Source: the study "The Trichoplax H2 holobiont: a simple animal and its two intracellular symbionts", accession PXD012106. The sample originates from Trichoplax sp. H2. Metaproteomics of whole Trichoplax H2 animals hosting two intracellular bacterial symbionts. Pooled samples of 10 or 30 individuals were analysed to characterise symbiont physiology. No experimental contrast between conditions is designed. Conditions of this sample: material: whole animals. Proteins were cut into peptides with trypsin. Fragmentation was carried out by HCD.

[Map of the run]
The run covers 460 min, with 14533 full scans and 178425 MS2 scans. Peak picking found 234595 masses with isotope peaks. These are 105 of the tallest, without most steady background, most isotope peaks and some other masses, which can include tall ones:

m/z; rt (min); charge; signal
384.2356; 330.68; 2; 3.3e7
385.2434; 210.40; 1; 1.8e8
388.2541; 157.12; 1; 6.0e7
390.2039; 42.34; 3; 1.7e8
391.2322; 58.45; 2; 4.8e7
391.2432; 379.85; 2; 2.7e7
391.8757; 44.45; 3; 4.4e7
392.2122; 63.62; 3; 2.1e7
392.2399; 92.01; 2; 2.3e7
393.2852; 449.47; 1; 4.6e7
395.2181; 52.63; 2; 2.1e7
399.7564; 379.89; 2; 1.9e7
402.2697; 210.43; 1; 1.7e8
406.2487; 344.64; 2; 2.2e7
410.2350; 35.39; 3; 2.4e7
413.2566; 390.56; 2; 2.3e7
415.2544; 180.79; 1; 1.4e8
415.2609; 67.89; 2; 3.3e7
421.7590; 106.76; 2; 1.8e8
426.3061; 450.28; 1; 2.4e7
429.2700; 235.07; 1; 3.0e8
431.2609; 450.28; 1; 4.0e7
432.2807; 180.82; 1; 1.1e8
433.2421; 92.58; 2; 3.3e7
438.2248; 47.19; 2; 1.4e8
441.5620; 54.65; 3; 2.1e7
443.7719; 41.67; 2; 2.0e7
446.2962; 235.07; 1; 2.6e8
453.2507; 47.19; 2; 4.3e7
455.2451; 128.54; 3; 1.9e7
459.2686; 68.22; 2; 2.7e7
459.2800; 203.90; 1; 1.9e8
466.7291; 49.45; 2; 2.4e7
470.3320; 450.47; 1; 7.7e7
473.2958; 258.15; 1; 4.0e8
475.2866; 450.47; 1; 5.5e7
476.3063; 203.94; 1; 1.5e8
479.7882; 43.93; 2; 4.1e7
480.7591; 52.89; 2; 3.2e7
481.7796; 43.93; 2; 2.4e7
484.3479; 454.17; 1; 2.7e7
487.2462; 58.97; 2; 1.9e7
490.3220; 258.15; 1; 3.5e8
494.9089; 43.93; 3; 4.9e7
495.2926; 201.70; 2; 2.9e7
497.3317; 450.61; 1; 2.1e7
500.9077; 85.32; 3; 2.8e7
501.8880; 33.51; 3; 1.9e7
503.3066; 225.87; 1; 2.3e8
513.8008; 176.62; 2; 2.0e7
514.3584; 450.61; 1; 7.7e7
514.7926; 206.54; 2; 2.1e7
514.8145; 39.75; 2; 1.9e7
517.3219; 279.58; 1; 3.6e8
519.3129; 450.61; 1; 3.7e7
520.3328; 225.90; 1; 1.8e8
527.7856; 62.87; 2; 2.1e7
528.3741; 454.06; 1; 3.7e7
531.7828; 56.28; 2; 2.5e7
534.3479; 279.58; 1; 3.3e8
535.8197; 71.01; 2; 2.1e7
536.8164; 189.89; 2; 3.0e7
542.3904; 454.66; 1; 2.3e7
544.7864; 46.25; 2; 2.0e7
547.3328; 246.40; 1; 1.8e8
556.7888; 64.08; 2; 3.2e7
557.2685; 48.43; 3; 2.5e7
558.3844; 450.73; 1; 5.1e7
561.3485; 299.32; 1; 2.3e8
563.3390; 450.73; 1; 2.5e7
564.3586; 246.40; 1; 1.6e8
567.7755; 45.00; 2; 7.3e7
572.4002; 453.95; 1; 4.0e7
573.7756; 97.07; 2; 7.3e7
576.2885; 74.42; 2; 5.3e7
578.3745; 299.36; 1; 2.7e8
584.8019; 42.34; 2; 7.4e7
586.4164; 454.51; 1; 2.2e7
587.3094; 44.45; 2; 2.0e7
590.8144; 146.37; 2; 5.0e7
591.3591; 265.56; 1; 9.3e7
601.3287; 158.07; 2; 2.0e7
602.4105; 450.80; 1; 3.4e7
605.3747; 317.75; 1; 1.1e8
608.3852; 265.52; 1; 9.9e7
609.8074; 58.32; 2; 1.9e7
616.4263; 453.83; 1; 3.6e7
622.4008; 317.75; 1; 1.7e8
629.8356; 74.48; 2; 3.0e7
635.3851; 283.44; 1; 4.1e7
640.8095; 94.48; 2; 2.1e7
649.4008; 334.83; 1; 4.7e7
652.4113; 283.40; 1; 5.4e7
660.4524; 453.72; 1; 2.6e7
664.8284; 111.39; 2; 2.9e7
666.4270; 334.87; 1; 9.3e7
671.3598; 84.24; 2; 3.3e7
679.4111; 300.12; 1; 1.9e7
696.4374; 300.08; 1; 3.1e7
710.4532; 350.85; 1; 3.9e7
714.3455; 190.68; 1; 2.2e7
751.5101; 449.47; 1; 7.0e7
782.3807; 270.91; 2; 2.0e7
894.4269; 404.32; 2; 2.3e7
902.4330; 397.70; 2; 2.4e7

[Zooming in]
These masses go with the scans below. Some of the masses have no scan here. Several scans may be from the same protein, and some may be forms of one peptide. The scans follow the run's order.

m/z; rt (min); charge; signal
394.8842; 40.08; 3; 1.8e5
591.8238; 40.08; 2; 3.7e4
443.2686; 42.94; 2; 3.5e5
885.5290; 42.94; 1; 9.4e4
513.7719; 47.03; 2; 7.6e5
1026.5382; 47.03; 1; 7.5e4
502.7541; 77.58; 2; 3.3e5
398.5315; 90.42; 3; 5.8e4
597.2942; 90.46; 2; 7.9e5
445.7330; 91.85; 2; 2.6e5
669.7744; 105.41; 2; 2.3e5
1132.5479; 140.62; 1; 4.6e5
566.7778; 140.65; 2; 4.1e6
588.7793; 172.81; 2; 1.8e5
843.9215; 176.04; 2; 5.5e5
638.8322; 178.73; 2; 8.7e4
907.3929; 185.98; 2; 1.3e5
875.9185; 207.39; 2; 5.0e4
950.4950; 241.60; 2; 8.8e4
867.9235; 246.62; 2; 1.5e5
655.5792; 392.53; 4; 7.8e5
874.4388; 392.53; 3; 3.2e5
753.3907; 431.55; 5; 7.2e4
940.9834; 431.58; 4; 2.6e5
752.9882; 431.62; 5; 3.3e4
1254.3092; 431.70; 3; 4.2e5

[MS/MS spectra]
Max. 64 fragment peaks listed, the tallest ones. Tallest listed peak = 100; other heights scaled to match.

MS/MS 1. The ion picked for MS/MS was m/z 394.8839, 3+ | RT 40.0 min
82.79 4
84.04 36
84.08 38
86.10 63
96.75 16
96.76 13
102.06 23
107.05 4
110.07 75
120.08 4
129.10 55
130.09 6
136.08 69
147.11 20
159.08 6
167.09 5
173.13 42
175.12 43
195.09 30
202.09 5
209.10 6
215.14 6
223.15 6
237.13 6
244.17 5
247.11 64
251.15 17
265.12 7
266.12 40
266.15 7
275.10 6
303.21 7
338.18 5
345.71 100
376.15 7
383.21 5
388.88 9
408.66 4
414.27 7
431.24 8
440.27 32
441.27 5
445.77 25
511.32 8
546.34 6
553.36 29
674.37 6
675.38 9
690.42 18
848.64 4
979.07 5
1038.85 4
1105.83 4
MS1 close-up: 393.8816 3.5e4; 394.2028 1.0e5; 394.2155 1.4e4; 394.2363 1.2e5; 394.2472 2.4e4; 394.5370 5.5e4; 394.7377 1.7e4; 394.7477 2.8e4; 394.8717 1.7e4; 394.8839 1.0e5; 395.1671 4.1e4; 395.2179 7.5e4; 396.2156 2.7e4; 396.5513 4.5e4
Rank 1: EYTVHLHKR
Assignment confidence: firm
Source protein: Large ribosomal subunit protein eL31 (TRIADDRAFT_63137, B3S6Y4, Trichoplax adhaerens)
Identified fragments: 84.04 -> immonium E-H2O, 84.08 -> immonium K-NH3, 86.10 -> immonium L/I, 102.06 -> a(1), 110.07 -> immonium H, 136.08 -> immonium Y, 175.12 -> y(1), 223.15 -> internal HL-CO, 237.13 -> internal VH, 251.15 -> internal HL, 265.12 -> a(2), 275.10 -> b(2)-H2O, 303.21 -> y(2), 338.18 -> internal TVH, 345.71 -> y(5)++, 376.15 -> b(3)-H2O, 388.88 -> parent-H2O+++, 440.27 -> y(3), 445.77 -> y(7)++, 553.36 -> y(4), 690.42 -> y(5)

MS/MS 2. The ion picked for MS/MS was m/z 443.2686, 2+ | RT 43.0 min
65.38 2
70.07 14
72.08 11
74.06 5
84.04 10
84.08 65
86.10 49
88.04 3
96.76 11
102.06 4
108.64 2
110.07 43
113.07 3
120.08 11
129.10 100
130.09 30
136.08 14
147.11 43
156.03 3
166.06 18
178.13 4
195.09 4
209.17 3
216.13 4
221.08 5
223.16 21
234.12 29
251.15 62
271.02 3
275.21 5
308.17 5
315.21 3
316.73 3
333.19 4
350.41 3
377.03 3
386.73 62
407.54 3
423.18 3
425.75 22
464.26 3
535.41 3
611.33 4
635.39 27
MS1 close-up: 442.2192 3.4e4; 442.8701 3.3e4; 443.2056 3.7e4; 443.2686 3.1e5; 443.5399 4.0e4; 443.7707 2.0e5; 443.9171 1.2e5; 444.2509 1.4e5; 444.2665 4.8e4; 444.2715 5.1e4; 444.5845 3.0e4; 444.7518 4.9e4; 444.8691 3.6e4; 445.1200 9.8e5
Rank 1: LHGVGFKK
Assignment confidence: firm
Source protein: Large ribosomal subunit protein eL31 (TRIADDRAFT_63137, B3S6Y4, Trichoplax adhaerens)
Identified fragments: 72.08 -> immonium V, 84.08 -> immonium K-NH3, 86.10 -> immonium L/I, 110.07 -> immonium H, 120.08 -> immonium F, 129.10 -> y(1)-H2O, 130.09 -> y(1)-NH3, 147.11 -> y(1), 195.09 -> internal HG, 223.16 -> a(2), 251.15 -> b(2), 275.21 -> y(2), 308.17 -> b(3), 333.19 -> internal GFK, 386.73 -> y(7)++, 464.26 -> b(5), 611.33 -> b(6), 635.39 -> y(6)

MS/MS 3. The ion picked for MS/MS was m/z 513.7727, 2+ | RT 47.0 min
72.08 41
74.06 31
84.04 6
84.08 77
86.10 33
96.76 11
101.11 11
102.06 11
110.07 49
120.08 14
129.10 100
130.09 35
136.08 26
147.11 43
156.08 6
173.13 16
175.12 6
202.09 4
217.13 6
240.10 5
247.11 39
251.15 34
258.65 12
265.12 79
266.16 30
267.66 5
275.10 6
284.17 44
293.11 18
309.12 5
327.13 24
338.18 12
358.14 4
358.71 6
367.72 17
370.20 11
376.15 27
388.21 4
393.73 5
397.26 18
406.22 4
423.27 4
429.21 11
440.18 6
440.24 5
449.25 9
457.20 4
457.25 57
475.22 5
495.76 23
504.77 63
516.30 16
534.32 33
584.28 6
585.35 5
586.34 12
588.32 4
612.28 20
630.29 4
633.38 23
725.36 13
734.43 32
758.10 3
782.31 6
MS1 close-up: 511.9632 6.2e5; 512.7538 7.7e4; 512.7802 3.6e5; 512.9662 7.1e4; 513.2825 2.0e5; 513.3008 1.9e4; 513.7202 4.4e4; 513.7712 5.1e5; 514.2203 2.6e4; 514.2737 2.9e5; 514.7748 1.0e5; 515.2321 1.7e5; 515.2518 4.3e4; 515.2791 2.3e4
Relative to scan 1, this peptide measures about 156.10 Da lighter. Moved by the same mass, divided by the ion's charge: that scan's y(2) to 147.11 (y(1) here), y(3) to 284.17 (y(2) here), y(4) to 397.26 (y(3) here), y(5) to 534.32 (y(4) here), y(5)++ to 267.66 (y(4)++ here).
Rank 1: EYTVHLHK
Assignment confidence: firm
Source protein: Large ribosomal subunit protein eL31 (TRIADDRAFT_63137, B3S6Y4, Trichoplax adhaerens)
Identified fragments: 72.08 -> immonium V, 74.06 -> immonium T, 84.04 -> immonium E-H2O, 84.08 -> immonium K-NH3, 86.10 -> immonium L/I, 101.11 -> immonium K, 102.06 -> a(1), 110.07 -> immonium H, 129.10 -> y(1)-H2O, 130.09 -> y(1)-NH3, 136.08 -> immonium Y, 147.11 -> y(1), 251.15 -> internal HL, 265.12 -> a(2), 266.16 -> y(2)-H2O, 267.66 -> y(4)++, 275.10 -> b(2)-H2O, 284.17 -> y(2), 293.11 -> b(2), 338.18 -> internal TVH, 358.71 -> y(6)-H2O++, 367.72 -> y(6)++, 376.15 -> b(3)-H2O, 388.21 -> internal HLH, 397.26 -> y(3), 440.24 -> y(7)-H2O++, 449.25 -> y(7)++, 475.22 -> b(4)-H2O, 504.77 -> parent-H2O++, 516.30 -> y(4)-H2O, 534.32 -> y(4), 612.28 -> b(5)-H2O, 630.29 -> b(5), 633.38 -> y(5), 725.36 -> b(6)-H2O, 734.43 -> y(6)

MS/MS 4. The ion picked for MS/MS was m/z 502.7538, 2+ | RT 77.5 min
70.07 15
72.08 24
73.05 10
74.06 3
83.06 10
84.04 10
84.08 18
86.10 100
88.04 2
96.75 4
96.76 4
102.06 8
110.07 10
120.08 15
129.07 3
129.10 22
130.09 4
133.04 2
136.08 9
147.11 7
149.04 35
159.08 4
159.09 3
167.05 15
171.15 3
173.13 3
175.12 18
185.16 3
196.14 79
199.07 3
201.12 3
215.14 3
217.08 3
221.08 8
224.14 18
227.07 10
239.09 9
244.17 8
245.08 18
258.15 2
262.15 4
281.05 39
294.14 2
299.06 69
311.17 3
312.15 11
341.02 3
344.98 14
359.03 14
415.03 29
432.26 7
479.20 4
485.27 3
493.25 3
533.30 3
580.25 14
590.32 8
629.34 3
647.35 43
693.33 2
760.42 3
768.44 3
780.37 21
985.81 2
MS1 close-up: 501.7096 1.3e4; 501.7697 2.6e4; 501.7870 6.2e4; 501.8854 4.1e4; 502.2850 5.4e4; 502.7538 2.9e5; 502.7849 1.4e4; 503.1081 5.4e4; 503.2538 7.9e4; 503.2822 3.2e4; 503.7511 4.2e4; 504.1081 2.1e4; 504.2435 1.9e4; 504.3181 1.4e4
Rank 1: EDIGGTGLSR
Assignment confidence: firm
Source protein: Isobutyryl-CoA dehydrogenase, mitochondrial (TRIADDRAFT_33057, B3SC38, Trichoplax adhaerens)
Identified fragments: 74.06 -> immonium T, 84.04 -> immonium E-H2O, 86.10 -> immonium L/I, 88.04 -> immonium D, 102.06 -> a(1), 175.12 -> y(1), 217.08 -> a(2), 227.07 -> b(2)-H2O, 245.08 -> b(2), 258.15 -> y(5)-H2O++, 262.15 -> y(2), 432.26 -> y(4), 533.30 -> y(5), 590.32 -> y(6), 629.34 -> y(7)-H2O, 647.35 -> y(7), 760.42 -> y(8)

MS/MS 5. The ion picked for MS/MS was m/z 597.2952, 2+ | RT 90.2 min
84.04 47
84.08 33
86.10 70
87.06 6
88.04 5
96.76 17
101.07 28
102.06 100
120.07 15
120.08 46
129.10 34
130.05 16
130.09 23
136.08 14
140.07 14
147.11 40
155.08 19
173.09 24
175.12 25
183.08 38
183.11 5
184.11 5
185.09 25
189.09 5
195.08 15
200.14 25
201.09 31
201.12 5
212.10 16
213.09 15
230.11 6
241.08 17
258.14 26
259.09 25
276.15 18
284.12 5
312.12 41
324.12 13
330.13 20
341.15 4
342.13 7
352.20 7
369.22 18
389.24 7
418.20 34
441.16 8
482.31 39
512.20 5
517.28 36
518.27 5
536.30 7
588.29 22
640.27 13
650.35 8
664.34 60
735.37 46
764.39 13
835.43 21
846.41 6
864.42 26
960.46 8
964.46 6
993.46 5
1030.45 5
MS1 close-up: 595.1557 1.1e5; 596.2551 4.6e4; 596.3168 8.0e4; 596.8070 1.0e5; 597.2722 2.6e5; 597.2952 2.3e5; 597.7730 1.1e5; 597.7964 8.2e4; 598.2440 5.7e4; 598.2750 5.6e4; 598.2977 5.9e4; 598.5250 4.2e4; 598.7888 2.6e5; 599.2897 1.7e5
Rank 1: QTEANNFLEK
Assignment confidence: firm
Source protein: Proteasome subunit alpha type (TRIADDRAFT_27191, B3S0R2, Trichoplax adhaerens)
Identified fragments: 84.04 -> immonium E-H2O, 84.08 -> immonium K-NH3, 86.10 -> immonium L/I, 87.06 -> immonium N, 101.07 -> a(1), 102.06 -> immonium E, 120.08 -> immonium F, 129.10 -> y(1)-H2O, 130.09 -> y(1)-NH3, 147.11 -> y(1), 212.10 -> b(2)-H2O, 213.09 -> b(2)-NH3, 230.11 -> b(2), 258.14 -> y(2)-H2O, 276.15 -> y(2), 341.15 -> b(3)-H2O, 342.13 -> b(3)-NH3, 389.24 -> y(3), 536.30 -> y(4), 588.29 -> parent-H2O++, 640.27 -> b(6)-H2O, 650.35 -> y(5), 764.39 -> y(6), 835.43 -> y(7), 964.46 -> y(8), 1030.45 -> b(9)-NH3
Another precursor seems to contribute: EAEEAFVNER (2+), giving 175.12 -> y(1), 201.09 -> b(2), 330.13 -> b(3), 418.20 -> y(3), 664.34 -> y(5), 735.37 -> y(6), 864.42 -> y(7), 993.46 -> y(8)

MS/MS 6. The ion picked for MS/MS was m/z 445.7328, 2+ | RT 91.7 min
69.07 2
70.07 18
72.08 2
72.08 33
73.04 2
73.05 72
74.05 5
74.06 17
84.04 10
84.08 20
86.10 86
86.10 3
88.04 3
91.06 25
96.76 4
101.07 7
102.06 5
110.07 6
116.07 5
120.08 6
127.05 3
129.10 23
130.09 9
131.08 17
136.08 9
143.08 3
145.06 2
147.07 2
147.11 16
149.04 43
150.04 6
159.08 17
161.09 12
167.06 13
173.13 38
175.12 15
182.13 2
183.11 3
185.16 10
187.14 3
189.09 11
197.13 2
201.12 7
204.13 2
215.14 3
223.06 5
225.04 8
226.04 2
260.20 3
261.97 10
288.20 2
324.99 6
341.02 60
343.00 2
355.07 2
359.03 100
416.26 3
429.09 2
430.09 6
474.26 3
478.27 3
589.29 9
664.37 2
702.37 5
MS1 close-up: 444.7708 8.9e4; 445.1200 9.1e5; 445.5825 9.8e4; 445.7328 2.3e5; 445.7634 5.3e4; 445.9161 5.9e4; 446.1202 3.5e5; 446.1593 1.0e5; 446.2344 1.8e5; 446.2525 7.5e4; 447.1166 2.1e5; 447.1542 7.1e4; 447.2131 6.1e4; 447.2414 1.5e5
Rank 1: TSIDDAIR
Assignment confidence: firm
Source protein: Uncharacterized protein (TRIADDRAFT_9528, B3RN81, Trichoplax adhaerens)
Identified fragments: 74.06 -> a(1), 86.10 -> immonium L/I, 88.04 -> immonium D, 161.09 -> a(2), 175.12 -> y(1), 189.09 -> b(2), 288.20 -> y(2), 474.26 -> y(4), 589.29 -> y(5), 702.37 -> y(6)

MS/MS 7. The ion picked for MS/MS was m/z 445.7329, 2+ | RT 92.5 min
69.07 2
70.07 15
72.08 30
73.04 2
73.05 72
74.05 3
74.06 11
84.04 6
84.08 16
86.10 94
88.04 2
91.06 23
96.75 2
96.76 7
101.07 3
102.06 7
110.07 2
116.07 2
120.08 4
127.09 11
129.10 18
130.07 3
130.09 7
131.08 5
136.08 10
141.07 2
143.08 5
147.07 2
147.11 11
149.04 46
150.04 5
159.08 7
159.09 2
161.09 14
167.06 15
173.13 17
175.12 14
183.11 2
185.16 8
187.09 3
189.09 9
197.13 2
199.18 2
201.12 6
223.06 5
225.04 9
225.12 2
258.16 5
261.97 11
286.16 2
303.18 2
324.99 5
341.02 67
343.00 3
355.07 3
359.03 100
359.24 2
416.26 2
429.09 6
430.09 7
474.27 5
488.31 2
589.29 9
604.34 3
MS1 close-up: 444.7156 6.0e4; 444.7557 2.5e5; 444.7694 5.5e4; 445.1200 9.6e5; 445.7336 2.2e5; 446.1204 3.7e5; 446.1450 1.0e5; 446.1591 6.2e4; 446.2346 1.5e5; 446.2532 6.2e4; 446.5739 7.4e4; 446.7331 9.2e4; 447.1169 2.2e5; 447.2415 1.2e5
Same precursor as scan 6. The peaks in common include that scan's b(2), y(1), y(4) and y(5).
Rank 1: TSIDDAIR
Assignment confidence: firm
Source protein: Uncharacterized protein (TRIADDRAFT_9528, B3RN81, Trichoplax adhaerens)
Identified fragments: 74.06 -> a(1), 86.10 -> immonium L/I, 88.04 -> immonium D, 161.09 -> a(2), 175.12 -> y(1), 189.09 -> b(2), 359.24 -> y(3), 474.27 -> y(4), 589.29 -> y(5)

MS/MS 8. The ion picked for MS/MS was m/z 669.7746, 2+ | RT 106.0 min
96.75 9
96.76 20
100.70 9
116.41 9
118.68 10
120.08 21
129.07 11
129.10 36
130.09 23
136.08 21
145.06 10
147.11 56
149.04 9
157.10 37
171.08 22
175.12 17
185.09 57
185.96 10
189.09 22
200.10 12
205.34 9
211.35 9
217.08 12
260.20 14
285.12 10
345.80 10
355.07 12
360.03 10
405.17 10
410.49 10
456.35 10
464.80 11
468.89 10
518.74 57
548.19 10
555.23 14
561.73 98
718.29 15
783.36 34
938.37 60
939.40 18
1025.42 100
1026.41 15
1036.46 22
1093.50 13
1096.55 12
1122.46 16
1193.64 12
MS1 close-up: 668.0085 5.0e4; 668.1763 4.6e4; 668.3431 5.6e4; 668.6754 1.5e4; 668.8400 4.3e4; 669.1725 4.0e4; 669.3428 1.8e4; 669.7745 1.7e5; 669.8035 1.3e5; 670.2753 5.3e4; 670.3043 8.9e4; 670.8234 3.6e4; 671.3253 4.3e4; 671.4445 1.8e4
Rank 1: TDPSGYYC(+57.02)GYR
Assignment confidence: firm
Source protein: Proteasome subunit alpha type (TRIADDRAFT_27191, B3S0R2, Trichoplax adhaerens)
Identified fragments: 136.08 -> immonium Y, 175.12 -> y(1), 189.09 -> a(2), 217.08 -> b(2), 405.17 -> internal PSGY, 555.23 -> y(4), 561.73 -> y(9)++, 718.29 -> y(5), 938.37 -> y(7), 1025.42 -> y(8), 1122.46 -> y(9)

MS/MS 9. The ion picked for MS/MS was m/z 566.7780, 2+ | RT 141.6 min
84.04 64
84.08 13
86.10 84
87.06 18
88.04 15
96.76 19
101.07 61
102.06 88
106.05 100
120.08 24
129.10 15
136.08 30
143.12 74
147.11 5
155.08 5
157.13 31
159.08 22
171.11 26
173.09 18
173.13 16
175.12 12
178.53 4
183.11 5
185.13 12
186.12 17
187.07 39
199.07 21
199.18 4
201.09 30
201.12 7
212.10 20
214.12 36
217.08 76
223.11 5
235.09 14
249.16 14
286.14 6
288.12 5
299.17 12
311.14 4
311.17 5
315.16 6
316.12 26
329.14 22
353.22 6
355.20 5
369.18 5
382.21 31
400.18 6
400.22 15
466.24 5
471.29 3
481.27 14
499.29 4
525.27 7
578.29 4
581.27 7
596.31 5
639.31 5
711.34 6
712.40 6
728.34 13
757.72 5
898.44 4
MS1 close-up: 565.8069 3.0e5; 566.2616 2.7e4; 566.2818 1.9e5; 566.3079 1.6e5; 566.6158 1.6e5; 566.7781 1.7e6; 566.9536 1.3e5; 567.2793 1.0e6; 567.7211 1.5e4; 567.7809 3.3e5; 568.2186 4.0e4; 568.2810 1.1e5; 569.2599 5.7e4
Rank 1: GLQTVNVDAES
Assignment confidence: firm
Source protein: Large ribosomal subunit protein eL31 (TRIADDRAFT_63137, B3S6Y4, Trichoplax adhaerens)
Identified fragments: 84.04 -> immonium E-H2O, 86.10 -> immonium L/I, 87.06 -> immonium N, 88.04 -> y(1)-H2O, 101.07 -> immonium Q, 102.06 -> immonium E, 106.05 -> y(1), 143.12 -> a(2), 171.11 -> b(2), 217.08 -> y(2)-H2O, 235.09 -> y(2), 286.14 -> internal VDA, 288.12 -> y(3)-H2O, 299.17 -> b(3), 315.16 -> internal TVN, 316.12 -> internal DAE, 329.14 -> internal NVD, 382.21 -> b(4)-H2O, 400.22 -> b(4), 471.29 -> a(5), 481.27 -> b(5)-H2O, 499.29 -> b(5), 596.31 -> b(6)-NH3, 712.40 -> b(7)

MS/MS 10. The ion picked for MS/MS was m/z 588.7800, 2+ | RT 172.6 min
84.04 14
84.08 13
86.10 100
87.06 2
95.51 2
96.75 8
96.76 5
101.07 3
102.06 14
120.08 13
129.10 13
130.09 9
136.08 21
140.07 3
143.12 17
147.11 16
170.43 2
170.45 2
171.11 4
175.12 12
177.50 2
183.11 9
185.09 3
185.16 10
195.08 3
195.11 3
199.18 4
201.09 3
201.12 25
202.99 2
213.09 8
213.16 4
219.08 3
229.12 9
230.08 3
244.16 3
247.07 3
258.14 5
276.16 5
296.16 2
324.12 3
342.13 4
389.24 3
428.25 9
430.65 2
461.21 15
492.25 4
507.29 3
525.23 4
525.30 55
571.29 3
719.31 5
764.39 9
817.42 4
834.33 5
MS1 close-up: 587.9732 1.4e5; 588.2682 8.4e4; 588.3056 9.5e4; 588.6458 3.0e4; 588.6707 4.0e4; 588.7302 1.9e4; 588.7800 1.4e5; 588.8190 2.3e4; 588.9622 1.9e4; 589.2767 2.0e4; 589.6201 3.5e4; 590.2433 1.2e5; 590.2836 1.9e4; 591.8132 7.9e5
Compared with scan 5, the neutral mass is about 17.03 Da lighter. The peaks in common include scan 5's y(1), y(2), y(3) and y(6). Moved by the same mass: that scan's b(2) to 213.09.
Rank 1: (-17.03)-QTEANNFLEK
Assignment confidence: firm
Source protein: Proteasome subunit alpha type (TRIADDRAFT_27191, B3S0R2, Trichoplax adhaerens)
Identified fragments: 84.04 -> a(1), 84.08 -> immonium K-NH3, 86.10 -> immonium L/I, 87.06 -> immonium N, 101.07 -> immonium Q, 102.06 -> immonium E, 120.08 -> immonium F, 129.10 -> y(1)-H2O, 130.09 -> y(1)-NH3, 147.11 -> y(1), 185.09 -> a(2), 195.08 -> b(2)-H2O, 213.09 -> b(2), 258.14 -> y(2)-H2O, 276.16 -> y(2), 324.12 -> b(3)-H2O, 342.13 -> b(3), 389.24 -> y(3), 764.39 -> y(6), 817.42 -> y(7)-H2O

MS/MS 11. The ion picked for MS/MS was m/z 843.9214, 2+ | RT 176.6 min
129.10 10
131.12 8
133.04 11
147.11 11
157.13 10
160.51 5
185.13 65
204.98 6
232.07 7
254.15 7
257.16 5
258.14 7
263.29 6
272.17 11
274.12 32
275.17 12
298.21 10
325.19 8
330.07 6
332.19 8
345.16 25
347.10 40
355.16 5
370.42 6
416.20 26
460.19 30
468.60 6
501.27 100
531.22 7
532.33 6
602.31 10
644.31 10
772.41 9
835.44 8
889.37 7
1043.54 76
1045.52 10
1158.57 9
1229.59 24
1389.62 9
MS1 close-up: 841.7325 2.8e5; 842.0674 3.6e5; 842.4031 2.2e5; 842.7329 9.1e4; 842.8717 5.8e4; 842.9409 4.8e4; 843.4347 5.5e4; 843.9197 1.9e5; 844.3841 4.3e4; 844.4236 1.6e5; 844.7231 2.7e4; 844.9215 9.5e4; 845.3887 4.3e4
Rank 1: IALC(+57.02)ADPSSGLTPEQK
Assignment confidence: firm
Source protein: Isobutyryl-CoA dehydrogenase, mitochondrial (TRIADDRAFT_33057, B3SC38, Trichoplax adhaerens)
Identified fragments: 129.10 -> y(1)-H2O, 133.04 -> immonium C(cam), 147.11 -> y(1), 157.13 -> a(2), 185.13 -> b(2), 232.07 -> internal C(+57.02)A, 257.16 -> y(2)-H2O, 258.14 -> y(2)-NH3, 274.12 -> internal LC(+57.02), 275.17 -> y(2), 298.21 -> b(3), 345.16 -> internal ALC(+57.02), 347.10 -> internal C(+57.02)AD, 355.16 -> internal PEQ, 416.20 -> internal ALC(+57.02)A, 460.19 -> internal LC(+57.02)AD, 501.27 -> y(4), 602.31 -> y(5), 644.31 -> b(6), 772.41 -> y(7), 1043.54 -> y(10), 1158.57 -> y(11), 1229.59 -> y(12), 1389.62 -> y(13)

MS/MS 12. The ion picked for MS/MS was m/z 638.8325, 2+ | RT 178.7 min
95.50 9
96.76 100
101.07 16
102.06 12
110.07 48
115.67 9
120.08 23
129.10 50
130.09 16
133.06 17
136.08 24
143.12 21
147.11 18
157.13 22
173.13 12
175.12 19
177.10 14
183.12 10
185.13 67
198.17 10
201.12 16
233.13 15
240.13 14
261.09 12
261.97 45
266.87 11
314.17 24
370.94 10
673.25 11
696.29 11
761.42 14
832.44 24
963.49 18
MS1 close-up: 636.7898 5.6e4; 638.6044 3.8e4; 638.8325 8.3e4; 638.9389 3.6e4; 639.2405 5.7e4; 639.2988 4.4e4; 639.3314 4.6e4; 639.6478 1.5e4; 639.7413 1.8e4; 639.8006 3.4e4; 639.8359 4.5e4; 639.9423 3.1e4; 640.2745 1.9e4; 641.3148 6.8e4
Rank 1: LAEMATDLVASR
Assignment confidence: good
Source protein: Isobutyryl-CoA dehydrogenase, mitochondrial (TRIADDRAFT_33057, B3SC38, Trichoplax adhaerens)
Identified fragments: 102.06 -> immonium E, 157.13 -> a(2), 175.12 -> y(1), 185.13 -> b(2), 314.17 -> b(3), 761.42 -> y(7), 832.44 -> y(8), 963.49 -> y(9)

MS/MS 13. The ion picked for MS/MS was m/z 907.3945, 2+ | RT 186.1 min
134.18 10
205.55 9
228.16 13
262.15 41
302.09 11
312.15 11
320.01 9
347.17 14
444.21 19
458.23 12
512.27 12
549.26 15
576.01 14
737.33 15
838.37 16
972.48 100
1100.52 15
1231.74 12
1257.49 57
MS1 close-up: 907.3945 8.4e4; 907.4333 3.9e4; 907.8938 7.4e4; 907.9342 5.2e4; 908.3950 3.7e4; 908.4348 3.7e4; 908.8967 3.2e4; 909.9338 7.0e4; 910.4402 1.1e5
Rank 1: LTDNIGC(+57.02)AMTGMTADSR
Assignment confidence: good
Source protein: Proteasome subunit alpha type (TRIADDRAFT_27191, B3S0R2, Trichoplax adhaerens)
Identified fragments: 262.15 -> y(2), 312.15 -> b(3)-H2O, 444.21 -> b(4), 549.26 -> y(5), 737.33 -> y(7), 838.37 -> y(8), 1257.49 -> y(12)

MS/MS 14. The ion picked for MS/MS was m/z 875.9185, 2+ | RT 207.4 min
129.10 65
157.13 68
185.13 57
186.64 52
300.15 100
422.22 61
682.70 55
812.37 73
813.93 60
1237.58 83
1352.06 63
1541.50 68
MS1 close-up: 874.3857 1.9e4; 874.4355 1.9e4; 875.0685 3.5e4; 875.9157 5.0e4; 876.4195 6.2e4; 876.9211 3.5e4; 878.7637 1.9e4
Rank 1: ALDAGSPDLVSLC(+57.02)SM(+15.99)AK
Assignment confidence: tentative
Source protein: Isobutyryl-CoA dehydrogenase, mitochondrial (TRIADDRAFT_33057, B3SC38, Trichoplax adhaerens), if the peptide is right
Identified fragments: 129.10 -> y(1)-H2O, 157.13 -> a(2), 185.13 -> b(2), 300.15 -> b(3), 812.37 -> y(7)

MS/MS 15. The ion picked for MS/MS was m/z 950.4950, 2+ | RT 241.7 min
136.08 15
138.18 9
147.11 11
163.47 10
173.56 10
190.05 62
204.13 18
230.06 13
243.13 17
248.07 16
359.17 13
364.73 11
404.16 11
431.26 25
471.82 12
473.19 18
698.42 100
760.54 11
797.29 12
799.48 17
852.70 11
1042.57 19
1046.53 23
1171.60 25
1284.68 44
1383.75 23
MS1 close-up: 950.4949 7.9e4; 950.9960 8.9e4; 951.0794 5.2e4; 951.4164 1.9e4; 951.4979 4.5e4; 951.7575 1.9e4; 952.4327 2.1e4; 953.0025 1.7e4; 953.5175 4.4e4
Rank 1: GISC(+57.02)VVIENETPGINLGK
Assignment confidence: firm
Source protein: Isobutyryl-CoA dehydrogenase, mitochondrial (TRIADDRAFT_33057, B3SC38, Trichoplax adhaerens)
Identified fragments: 147.11 -> y(1), 204.13 -> y(2), 230.06 -> internal SC(+57.02)-H2O, 243.13 -> internal IE, 248.07 -> internal SC(+57.02), 359.17 -> internal C(+57.02)VV, 431.26 -> y(4), 698.42 -> y(7), 799.48 -> y(8), 1171.60 -> y(11), 1284.68 -> y(12), 1383.75 -> y(13)

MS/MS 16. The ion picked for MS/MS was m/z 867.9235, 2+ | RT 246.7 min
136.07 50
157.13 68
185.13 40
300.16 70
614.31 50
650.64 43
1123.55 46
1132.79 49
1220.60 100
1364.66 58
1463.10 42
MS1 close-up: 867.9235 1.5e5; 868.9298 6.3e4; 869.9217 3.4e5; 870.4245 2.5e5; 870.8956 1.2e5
Rank 1: ALDAGSPDLVSLC(+57.02)SMAK
Assignment confidence: good
Source protein: Isobutyryl-CoA dehydrogenase, mitochondrial (TRIADDRAFT_33057, B3SC38, Trichoplax adhaerens)
Identified fragments: 157.13 -> a(2), 185.13 -> b(2), 300.16 -> b(3), 1123.55 -> y(10), 1220.60 -> y(11), 1364.66 -> y(13)

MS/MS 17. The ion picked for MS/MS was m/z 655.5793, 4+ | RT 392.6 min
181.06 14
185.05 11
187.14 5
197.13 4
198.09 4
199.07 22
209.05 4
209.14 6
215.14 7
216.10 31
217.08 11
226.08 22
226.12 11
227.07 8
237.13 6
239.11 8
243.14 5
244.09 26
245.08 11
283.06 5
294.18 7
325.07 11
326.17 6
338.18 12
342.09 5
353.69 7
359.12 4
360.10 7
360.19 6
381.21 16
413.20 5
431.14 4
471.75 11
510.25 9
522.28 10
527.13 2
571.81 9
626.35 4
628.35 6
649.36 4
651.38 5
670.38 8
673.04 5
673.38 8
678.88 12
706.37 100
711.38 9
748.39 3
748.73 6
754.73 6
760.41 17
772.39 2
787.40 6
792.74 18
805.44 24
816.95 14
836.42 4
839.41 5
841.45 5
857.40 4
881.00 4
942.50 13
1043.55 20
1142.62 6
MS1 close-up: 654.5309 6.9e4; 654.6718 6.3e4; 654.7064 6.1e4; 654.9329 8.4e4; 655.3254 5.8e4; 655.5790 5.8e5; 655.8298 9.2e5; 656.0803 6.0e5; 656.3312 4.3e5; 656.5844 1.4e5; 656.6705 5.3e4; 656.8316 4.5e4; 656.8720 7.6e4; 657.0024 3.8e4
Rank 1: NEDEDAANKLYTLVTHVPVESFK
Assignment confidence: firm
Source protein: Large ribosomal subunit protein eL31 (TRIADDRAFT_63137, B3S6Y4, Trichoplax adhaerens)
Identified fragments: 187.14 -> internal TL-CO, 197.13 -> internal VP, 199.07 -> internal ES-H2O, 209.14 -> internal HV-CO, 215.14 -> internal TL, 216.10 -> a(2), 217.08 -> internal ES, 226.08 -> b(2)-H2O, 227.07 -> b(2)-NH3, 237.13 -> internal HV, 239.11 -> internal TH, 243.14 -> internal NK, 244.09 -> b(2), 245.08 -> internal ED, 294.18 -> y(2), 326.17 -> internal PVE, 338.18 -> internal VTH, 342.09 -> b(3)-NH3, 353.69 -> y(6)++, 359.12 -> b(3), 360.10 -> internal DED, 381.21 -> y(3), 413.20 -> internal PVES, 431.14 -> internal DEDA, 471.75 -> y(8)++, 510.25 -> y(4), 522.28 -> y(9)++, 571.81 -> y(10)++, 628.35 -> y(11)++, 649.36 -> y(17)+++, 673.04 -> y(18)+++, 673.38 -> y(18)+++ iso1, 678.88 -> y(12)++, 706.37 -> y(6), 711.38 -> y(19)+++, 760.41 -> y(13)++, 792.74 -> y(21)+++, 805.44 -> y(7), 816.95 -> y(14)++, 881.00 -> y(15)++, 942.50 -> y(8), 1043.55 -> y(9), 1142.62 -> y(10)

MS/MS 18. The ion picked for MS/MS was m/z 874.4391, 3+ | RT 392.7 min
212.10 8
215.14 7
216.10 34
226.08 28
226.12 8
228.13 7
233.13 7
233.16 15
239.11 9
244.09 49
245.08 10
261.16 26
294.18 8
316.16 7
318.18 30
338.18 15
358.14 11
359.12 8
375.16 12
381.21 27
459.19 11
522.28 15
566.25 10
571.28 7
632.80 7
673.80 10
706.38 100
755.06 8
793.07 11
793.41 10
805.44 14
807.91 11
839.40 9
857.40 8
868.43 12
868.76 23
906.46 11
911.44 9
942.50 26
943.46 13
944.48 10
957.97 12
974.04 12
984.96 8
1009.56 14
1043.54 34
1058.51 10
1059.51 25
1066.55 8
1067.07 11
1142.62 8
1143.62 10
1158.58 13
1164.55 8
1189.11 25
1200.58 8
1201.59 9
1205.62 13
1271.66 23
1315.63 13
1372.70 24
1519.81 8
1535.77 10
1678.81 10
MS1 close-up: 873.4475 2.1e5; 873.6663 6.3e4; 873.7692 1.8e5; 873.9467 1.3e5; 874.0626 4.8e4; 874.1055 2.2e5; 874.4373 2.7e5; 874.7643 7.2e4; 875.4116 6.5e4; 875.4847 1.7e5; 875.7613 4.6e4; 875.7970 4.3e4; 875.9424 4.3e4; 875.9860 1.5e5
Rank 1: NEDEDAANKLYTLVTHVPVESFK selected as M+2
Assignment confidence: good
Next best: NEDEDAAN(+0.98)KLYTLVTHVPVESFK selected as M+1 (speculative)
A deamidated peptide is hard to tell from a heavier isotope of the unmodified one.
Source protein: Large ribosomal subunit protein eL31 (TRIADDRAFT_63137, B3S6Y4, Trichoplax adhaerens)
Identified fragments (top candidate): 216.10 -> a(2), 226.08 -> b(2)-H2O, 244.09 -> b(2), 294.18 -> y(2), 338.18 -> internal VTH, 359.12 -> b(3), 381.21 -> y(3), 522.28 -> y(9)++, 673.80 -> b(12)-H2O++, 706.38 -> y(6), 805.44 -> y(7), 839.40 -> b(15)++, 942.50 -> y(8), 1043.54 -> y(9), 1142.62 -> y(10), 1143.62 -> y(10) iso1, 1519.81 -> y(13)

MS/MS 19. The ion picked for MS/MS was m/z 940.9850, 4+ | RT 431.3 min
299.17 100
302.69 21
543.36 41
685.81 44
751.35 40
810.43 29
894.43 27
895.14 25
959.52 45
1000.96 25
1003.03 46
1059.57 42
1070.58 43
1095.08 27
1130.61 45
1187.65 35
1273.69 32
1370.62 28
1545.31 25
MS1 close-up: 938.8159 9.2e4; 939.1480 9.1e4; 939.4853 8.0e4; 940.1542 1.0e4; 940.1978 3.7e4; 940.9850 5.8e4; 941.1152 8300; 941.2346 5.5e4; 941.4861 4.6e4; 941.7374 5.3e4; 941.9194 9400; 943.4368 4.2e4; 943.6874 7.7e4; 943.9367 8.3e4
Rank 1: NAITDEDDTIQTAIAALSSVLSADFKPSDLDVGIVR
Assignment confidence: tentative
Source protein: Proteasome subunit alpha type (TRIADDRAFT_27191, B3S0R2, Trichoplax adhaerens), if the peptide is right
Identified fragments: 299.17 -> b(3), 543.36 -> y(5), 959.52 -> y(18)++, 1003.03 -> y(19)++, 1059.57 -> y(20)++, 1070.58 -> y(10), 1095.08 -> y(21)++, 1130.61 -> y(22)++, 1370.62 -> b(13)-H2O

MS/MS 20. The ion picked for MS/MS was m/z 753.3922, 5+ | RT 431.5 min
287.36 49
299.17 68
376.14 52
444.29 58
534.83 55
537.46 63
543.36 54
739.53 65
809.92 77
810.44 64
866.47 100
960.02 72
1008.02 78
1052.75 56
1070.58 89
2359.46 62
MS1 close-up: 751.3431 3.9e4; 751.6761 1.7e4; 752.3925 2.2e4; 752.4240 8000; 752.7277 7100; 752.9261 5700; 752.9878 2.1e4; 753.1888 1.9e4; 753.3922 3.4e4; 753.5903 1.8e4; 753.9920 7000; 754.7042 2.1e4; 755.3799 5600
Rank 1: NAITDEDDTIQTAIAALSSVLSADFKPSDLDVGIVR selected as M+2
Assignment confidence: tentative
Source protein: Proteasome subunit alpha type (TRIADDRAFT_27191, B3S0R2, Trichoplax adhaerens), if the peptide is right
Identified fragments: 299.17 -> b(3), 444.29 -> y(4), 543.36 -> y(5), 809.92 -> y(15)++, 866.47 -> y(16)++, 1070.58 -> y(10)

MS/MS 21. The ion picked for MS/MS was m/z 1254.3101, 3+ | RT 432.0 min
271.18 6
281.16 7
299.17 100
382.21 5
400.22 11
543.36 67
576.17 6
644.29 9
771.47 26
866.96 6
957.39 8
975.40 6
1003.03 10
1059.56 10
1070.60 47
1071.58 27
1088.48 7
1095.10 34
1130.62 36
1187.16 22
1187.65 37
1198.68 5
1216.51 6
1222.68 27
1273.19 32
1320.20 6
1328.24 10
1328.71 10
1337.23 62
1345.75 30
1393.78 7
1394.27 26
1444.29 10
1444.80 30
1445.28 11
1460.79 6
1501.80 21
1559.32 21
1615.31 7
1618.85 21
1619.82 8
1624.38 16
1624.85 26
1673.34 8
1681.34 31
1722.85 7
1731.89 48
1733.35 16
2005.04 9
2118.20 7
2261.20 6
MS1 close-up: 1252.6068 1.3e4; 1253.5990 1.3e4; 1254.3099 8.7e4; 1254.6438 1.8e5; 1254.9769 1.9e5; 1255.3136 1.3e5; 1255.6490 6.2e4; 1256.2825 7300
Rank 1: NAITDEDDTIQTAIAALSSVLSADFKPSDLDVGIVR
Assignment confidence: firm
Source protein: Proteasome subunit alpha type (TRIADDRAFT_27191, B3S0R2, Trichoplax adhaerens)
Identified fragments: 271.18 -> a(3), 281.16 -> b(3)-H2O, 299.17 -> b(3), 382.21 -> b(4)-H2O, 400.22 -> b(4), 543.36 -> y(5), 644.29 -> b(6), 771.47 -> y(7), 957.39 -> b(9)-H2O, 975.40 -> b(9), 1003.03 -> y(19)++, 1059.56 -> y(20)++, 1070.60 -> y(10), 1088.48 -> b(10), 1095.10 -> y(21)++, 1130.62 -> y(22)++, 1187.16 -> y(23)++, 1187.65 -> y(23)++ iso1, 1198.68 -> y(11), 1216.51 -> b(11), 1222.68 -> y(24)++, 1273.19 -> y(25)++, 1328.24 -> y(26)-H2O++, 1328.71 -> y(12)-NH3, 1337.23 -> y(26)++, 1345.75 -> y(12), 1393.78 -> y(27)++, 1444.29 -> y(28)++, 1444.80 -> y(28)++ iso1, 1460.79 -> y(13), 1501.80 -> y(29)++, 1559.32 -> y(30)++, 1615.31 -> y(31)-NH3++, 1618.85 -> y(15), 1681.34 -> y(32)++, 1722.85 -> y(33)-H2O++, 1731.89 -> y(33)++, 2005.04 -> y(19)

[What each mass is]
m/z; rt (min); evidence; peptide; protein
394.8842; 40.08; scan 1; EYTVHLHKR; Large ribosomal subunit protein eL31 (B3S6Y4)
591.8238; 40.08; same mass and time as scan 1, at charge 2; EYTVHLHKR; Large ribosomal subunit protein eL31 (B3S6Y4)
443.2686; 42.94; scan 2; LHGVGFKK; Large ribosomal subunit protein eL31 (B3S6Y4)
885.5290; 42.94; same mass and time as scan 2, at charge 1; LHGVGFKK; Large ribosomal subunit protein eL31 (B3S6Y4)
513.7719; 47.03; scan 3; EYTVHLHK; Large ribosomal subunit protein eL31 (B3S6Y4)
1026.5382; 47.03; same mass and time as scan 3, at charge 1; EYTVHLHK; Large ribosomal subunit protein eL31 (B3S6Y4)
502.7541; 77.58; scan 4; EDIGGTGLSR; Isobutyryl-CoA dehydrogenase, mitochondrial (B3SC38)
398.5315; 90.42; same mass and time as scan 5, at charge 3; QTEANNFLEK; Proteasome subunit alpha type (B3S0R2)
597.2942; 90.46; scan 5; QTEANNFLEK; Proteasome subunit alpha type (B3S0R2)
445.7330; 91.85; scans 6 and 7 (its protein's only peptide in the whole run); TSIDDAIR; Uncharacterized protein (B3RN81) (rests on one peptide)
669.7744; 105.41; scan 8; TDPSGYYC(+57.02)GYR; Proteasome subunit alpha type (B3S0R2)
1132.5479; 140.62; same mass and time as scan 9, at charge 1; GLQTVNVDAES; Large ribosomal subunit protein eL31 (B3S6Y4)
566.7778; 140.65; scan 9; GLQTVNVDAES; Large ribosomal subunit protein eL31 (B3S6Y4)
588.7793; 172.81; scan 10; (-17.03)-QTEANNFLEK; Proteasome subunit alpha type (B3S0R2)
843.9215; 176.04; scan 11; IALC(+57.02)ADPSSGLTPEQK; Isobutyryl-CoA dehydrogenase, mitochondrial (B3SC38)
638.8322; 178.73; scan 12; LAEMATDLVASR; Isobutyryl-CoA dehydrogenase, mitochondrial (B3SC38)
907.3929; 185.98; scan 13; LTDNIGC(+57.02)AMTGMTADSR; Proteasome subunit alpha type (B3S0R2)
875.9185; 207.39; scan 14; ALDAGSPDLVSLC(+57.02)SM(+15.99)AK (uncertain); Isobutyryl-CoA dehydrogenase, mitochondrial (B3SC38), if the peptide is right
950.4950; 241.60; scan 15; GISC(+57.02)VVIENETPGINLGK; Isobutyryl-CoA dehydrogenase, mitochondrial (B3SC38)
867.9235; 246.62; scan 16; ALDAGSPDLVSLC(+57.02)SMAK; Isobutyryl-CoA dehydrogenase, mitochondrial (B3SC38)
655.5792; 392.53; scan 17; NEDEDAANKLYTLVTHVPVESFK; Large ribosomal subunit protein eL31 (B3S6Y4)
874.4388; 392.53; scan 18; NEDEDAANKLYTLVTHVPVESFK selected as M+2; Large ribosomal subunit protein eL31 (B3S6Y4)
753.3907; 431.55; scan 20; NAITDEDDTIQTAIAALSSVLSADFKPSDLDVGIVR selected as M+2 (uncertain); Proteasome subunit alpha type (B3S0R2), if the peptide is right
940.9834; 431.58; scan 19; NAITDEDDTIQTAIAALSSVLSADFKPSDLDVGIVR (uncertain); Proteasome subunit alpha type (B3S0R2), if the peptide is right
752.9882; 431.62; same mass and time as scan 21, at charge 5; NAITDEDDTIQTAIAALSSVLSADFKPSDLDVGIVR; Proteasome subunit alpha type (B3S0R2)
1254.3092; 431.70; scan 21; NAITDEDDTIQTAIAALSSVLSADFKPSDLDVGIVR; Proteasome subunit alpha type (B3S0R2)

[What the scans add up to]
- Scans 1, 2, 3, 9, 17 and 18: 5 peptides of Large ribosomal subunit protein eL31 (TRIADDRAFT_63137, B3S6Y4, Trichoplax adhaerens). These scans cover residues 20-36 and 89-122 of its 122 residues.
- Scans 4, 11, 12, 15 and 16: 5 peptides of Isobutyryl-CoA dehydrogenase, mitochondrial (TRIADDRAFT_33057, B3SC38, Trichoplax adhaerens). These scans cover residues 30-45, 92-101, 211-228, 316-327 and 336-352 of its 416 residues. Scan 14 may belong here too.
- Scans 5, 8, 10, 13 and 21: 4 peptides of Proteasome subunit alpha type (TRIADDRAFT_27191, B3S0R2, Trichoplax adhaerens). These scans cover residues 75-91, 157-167, 175-184 and 189-224 of its 249 residues. Scans 19 and 20 may belong here too.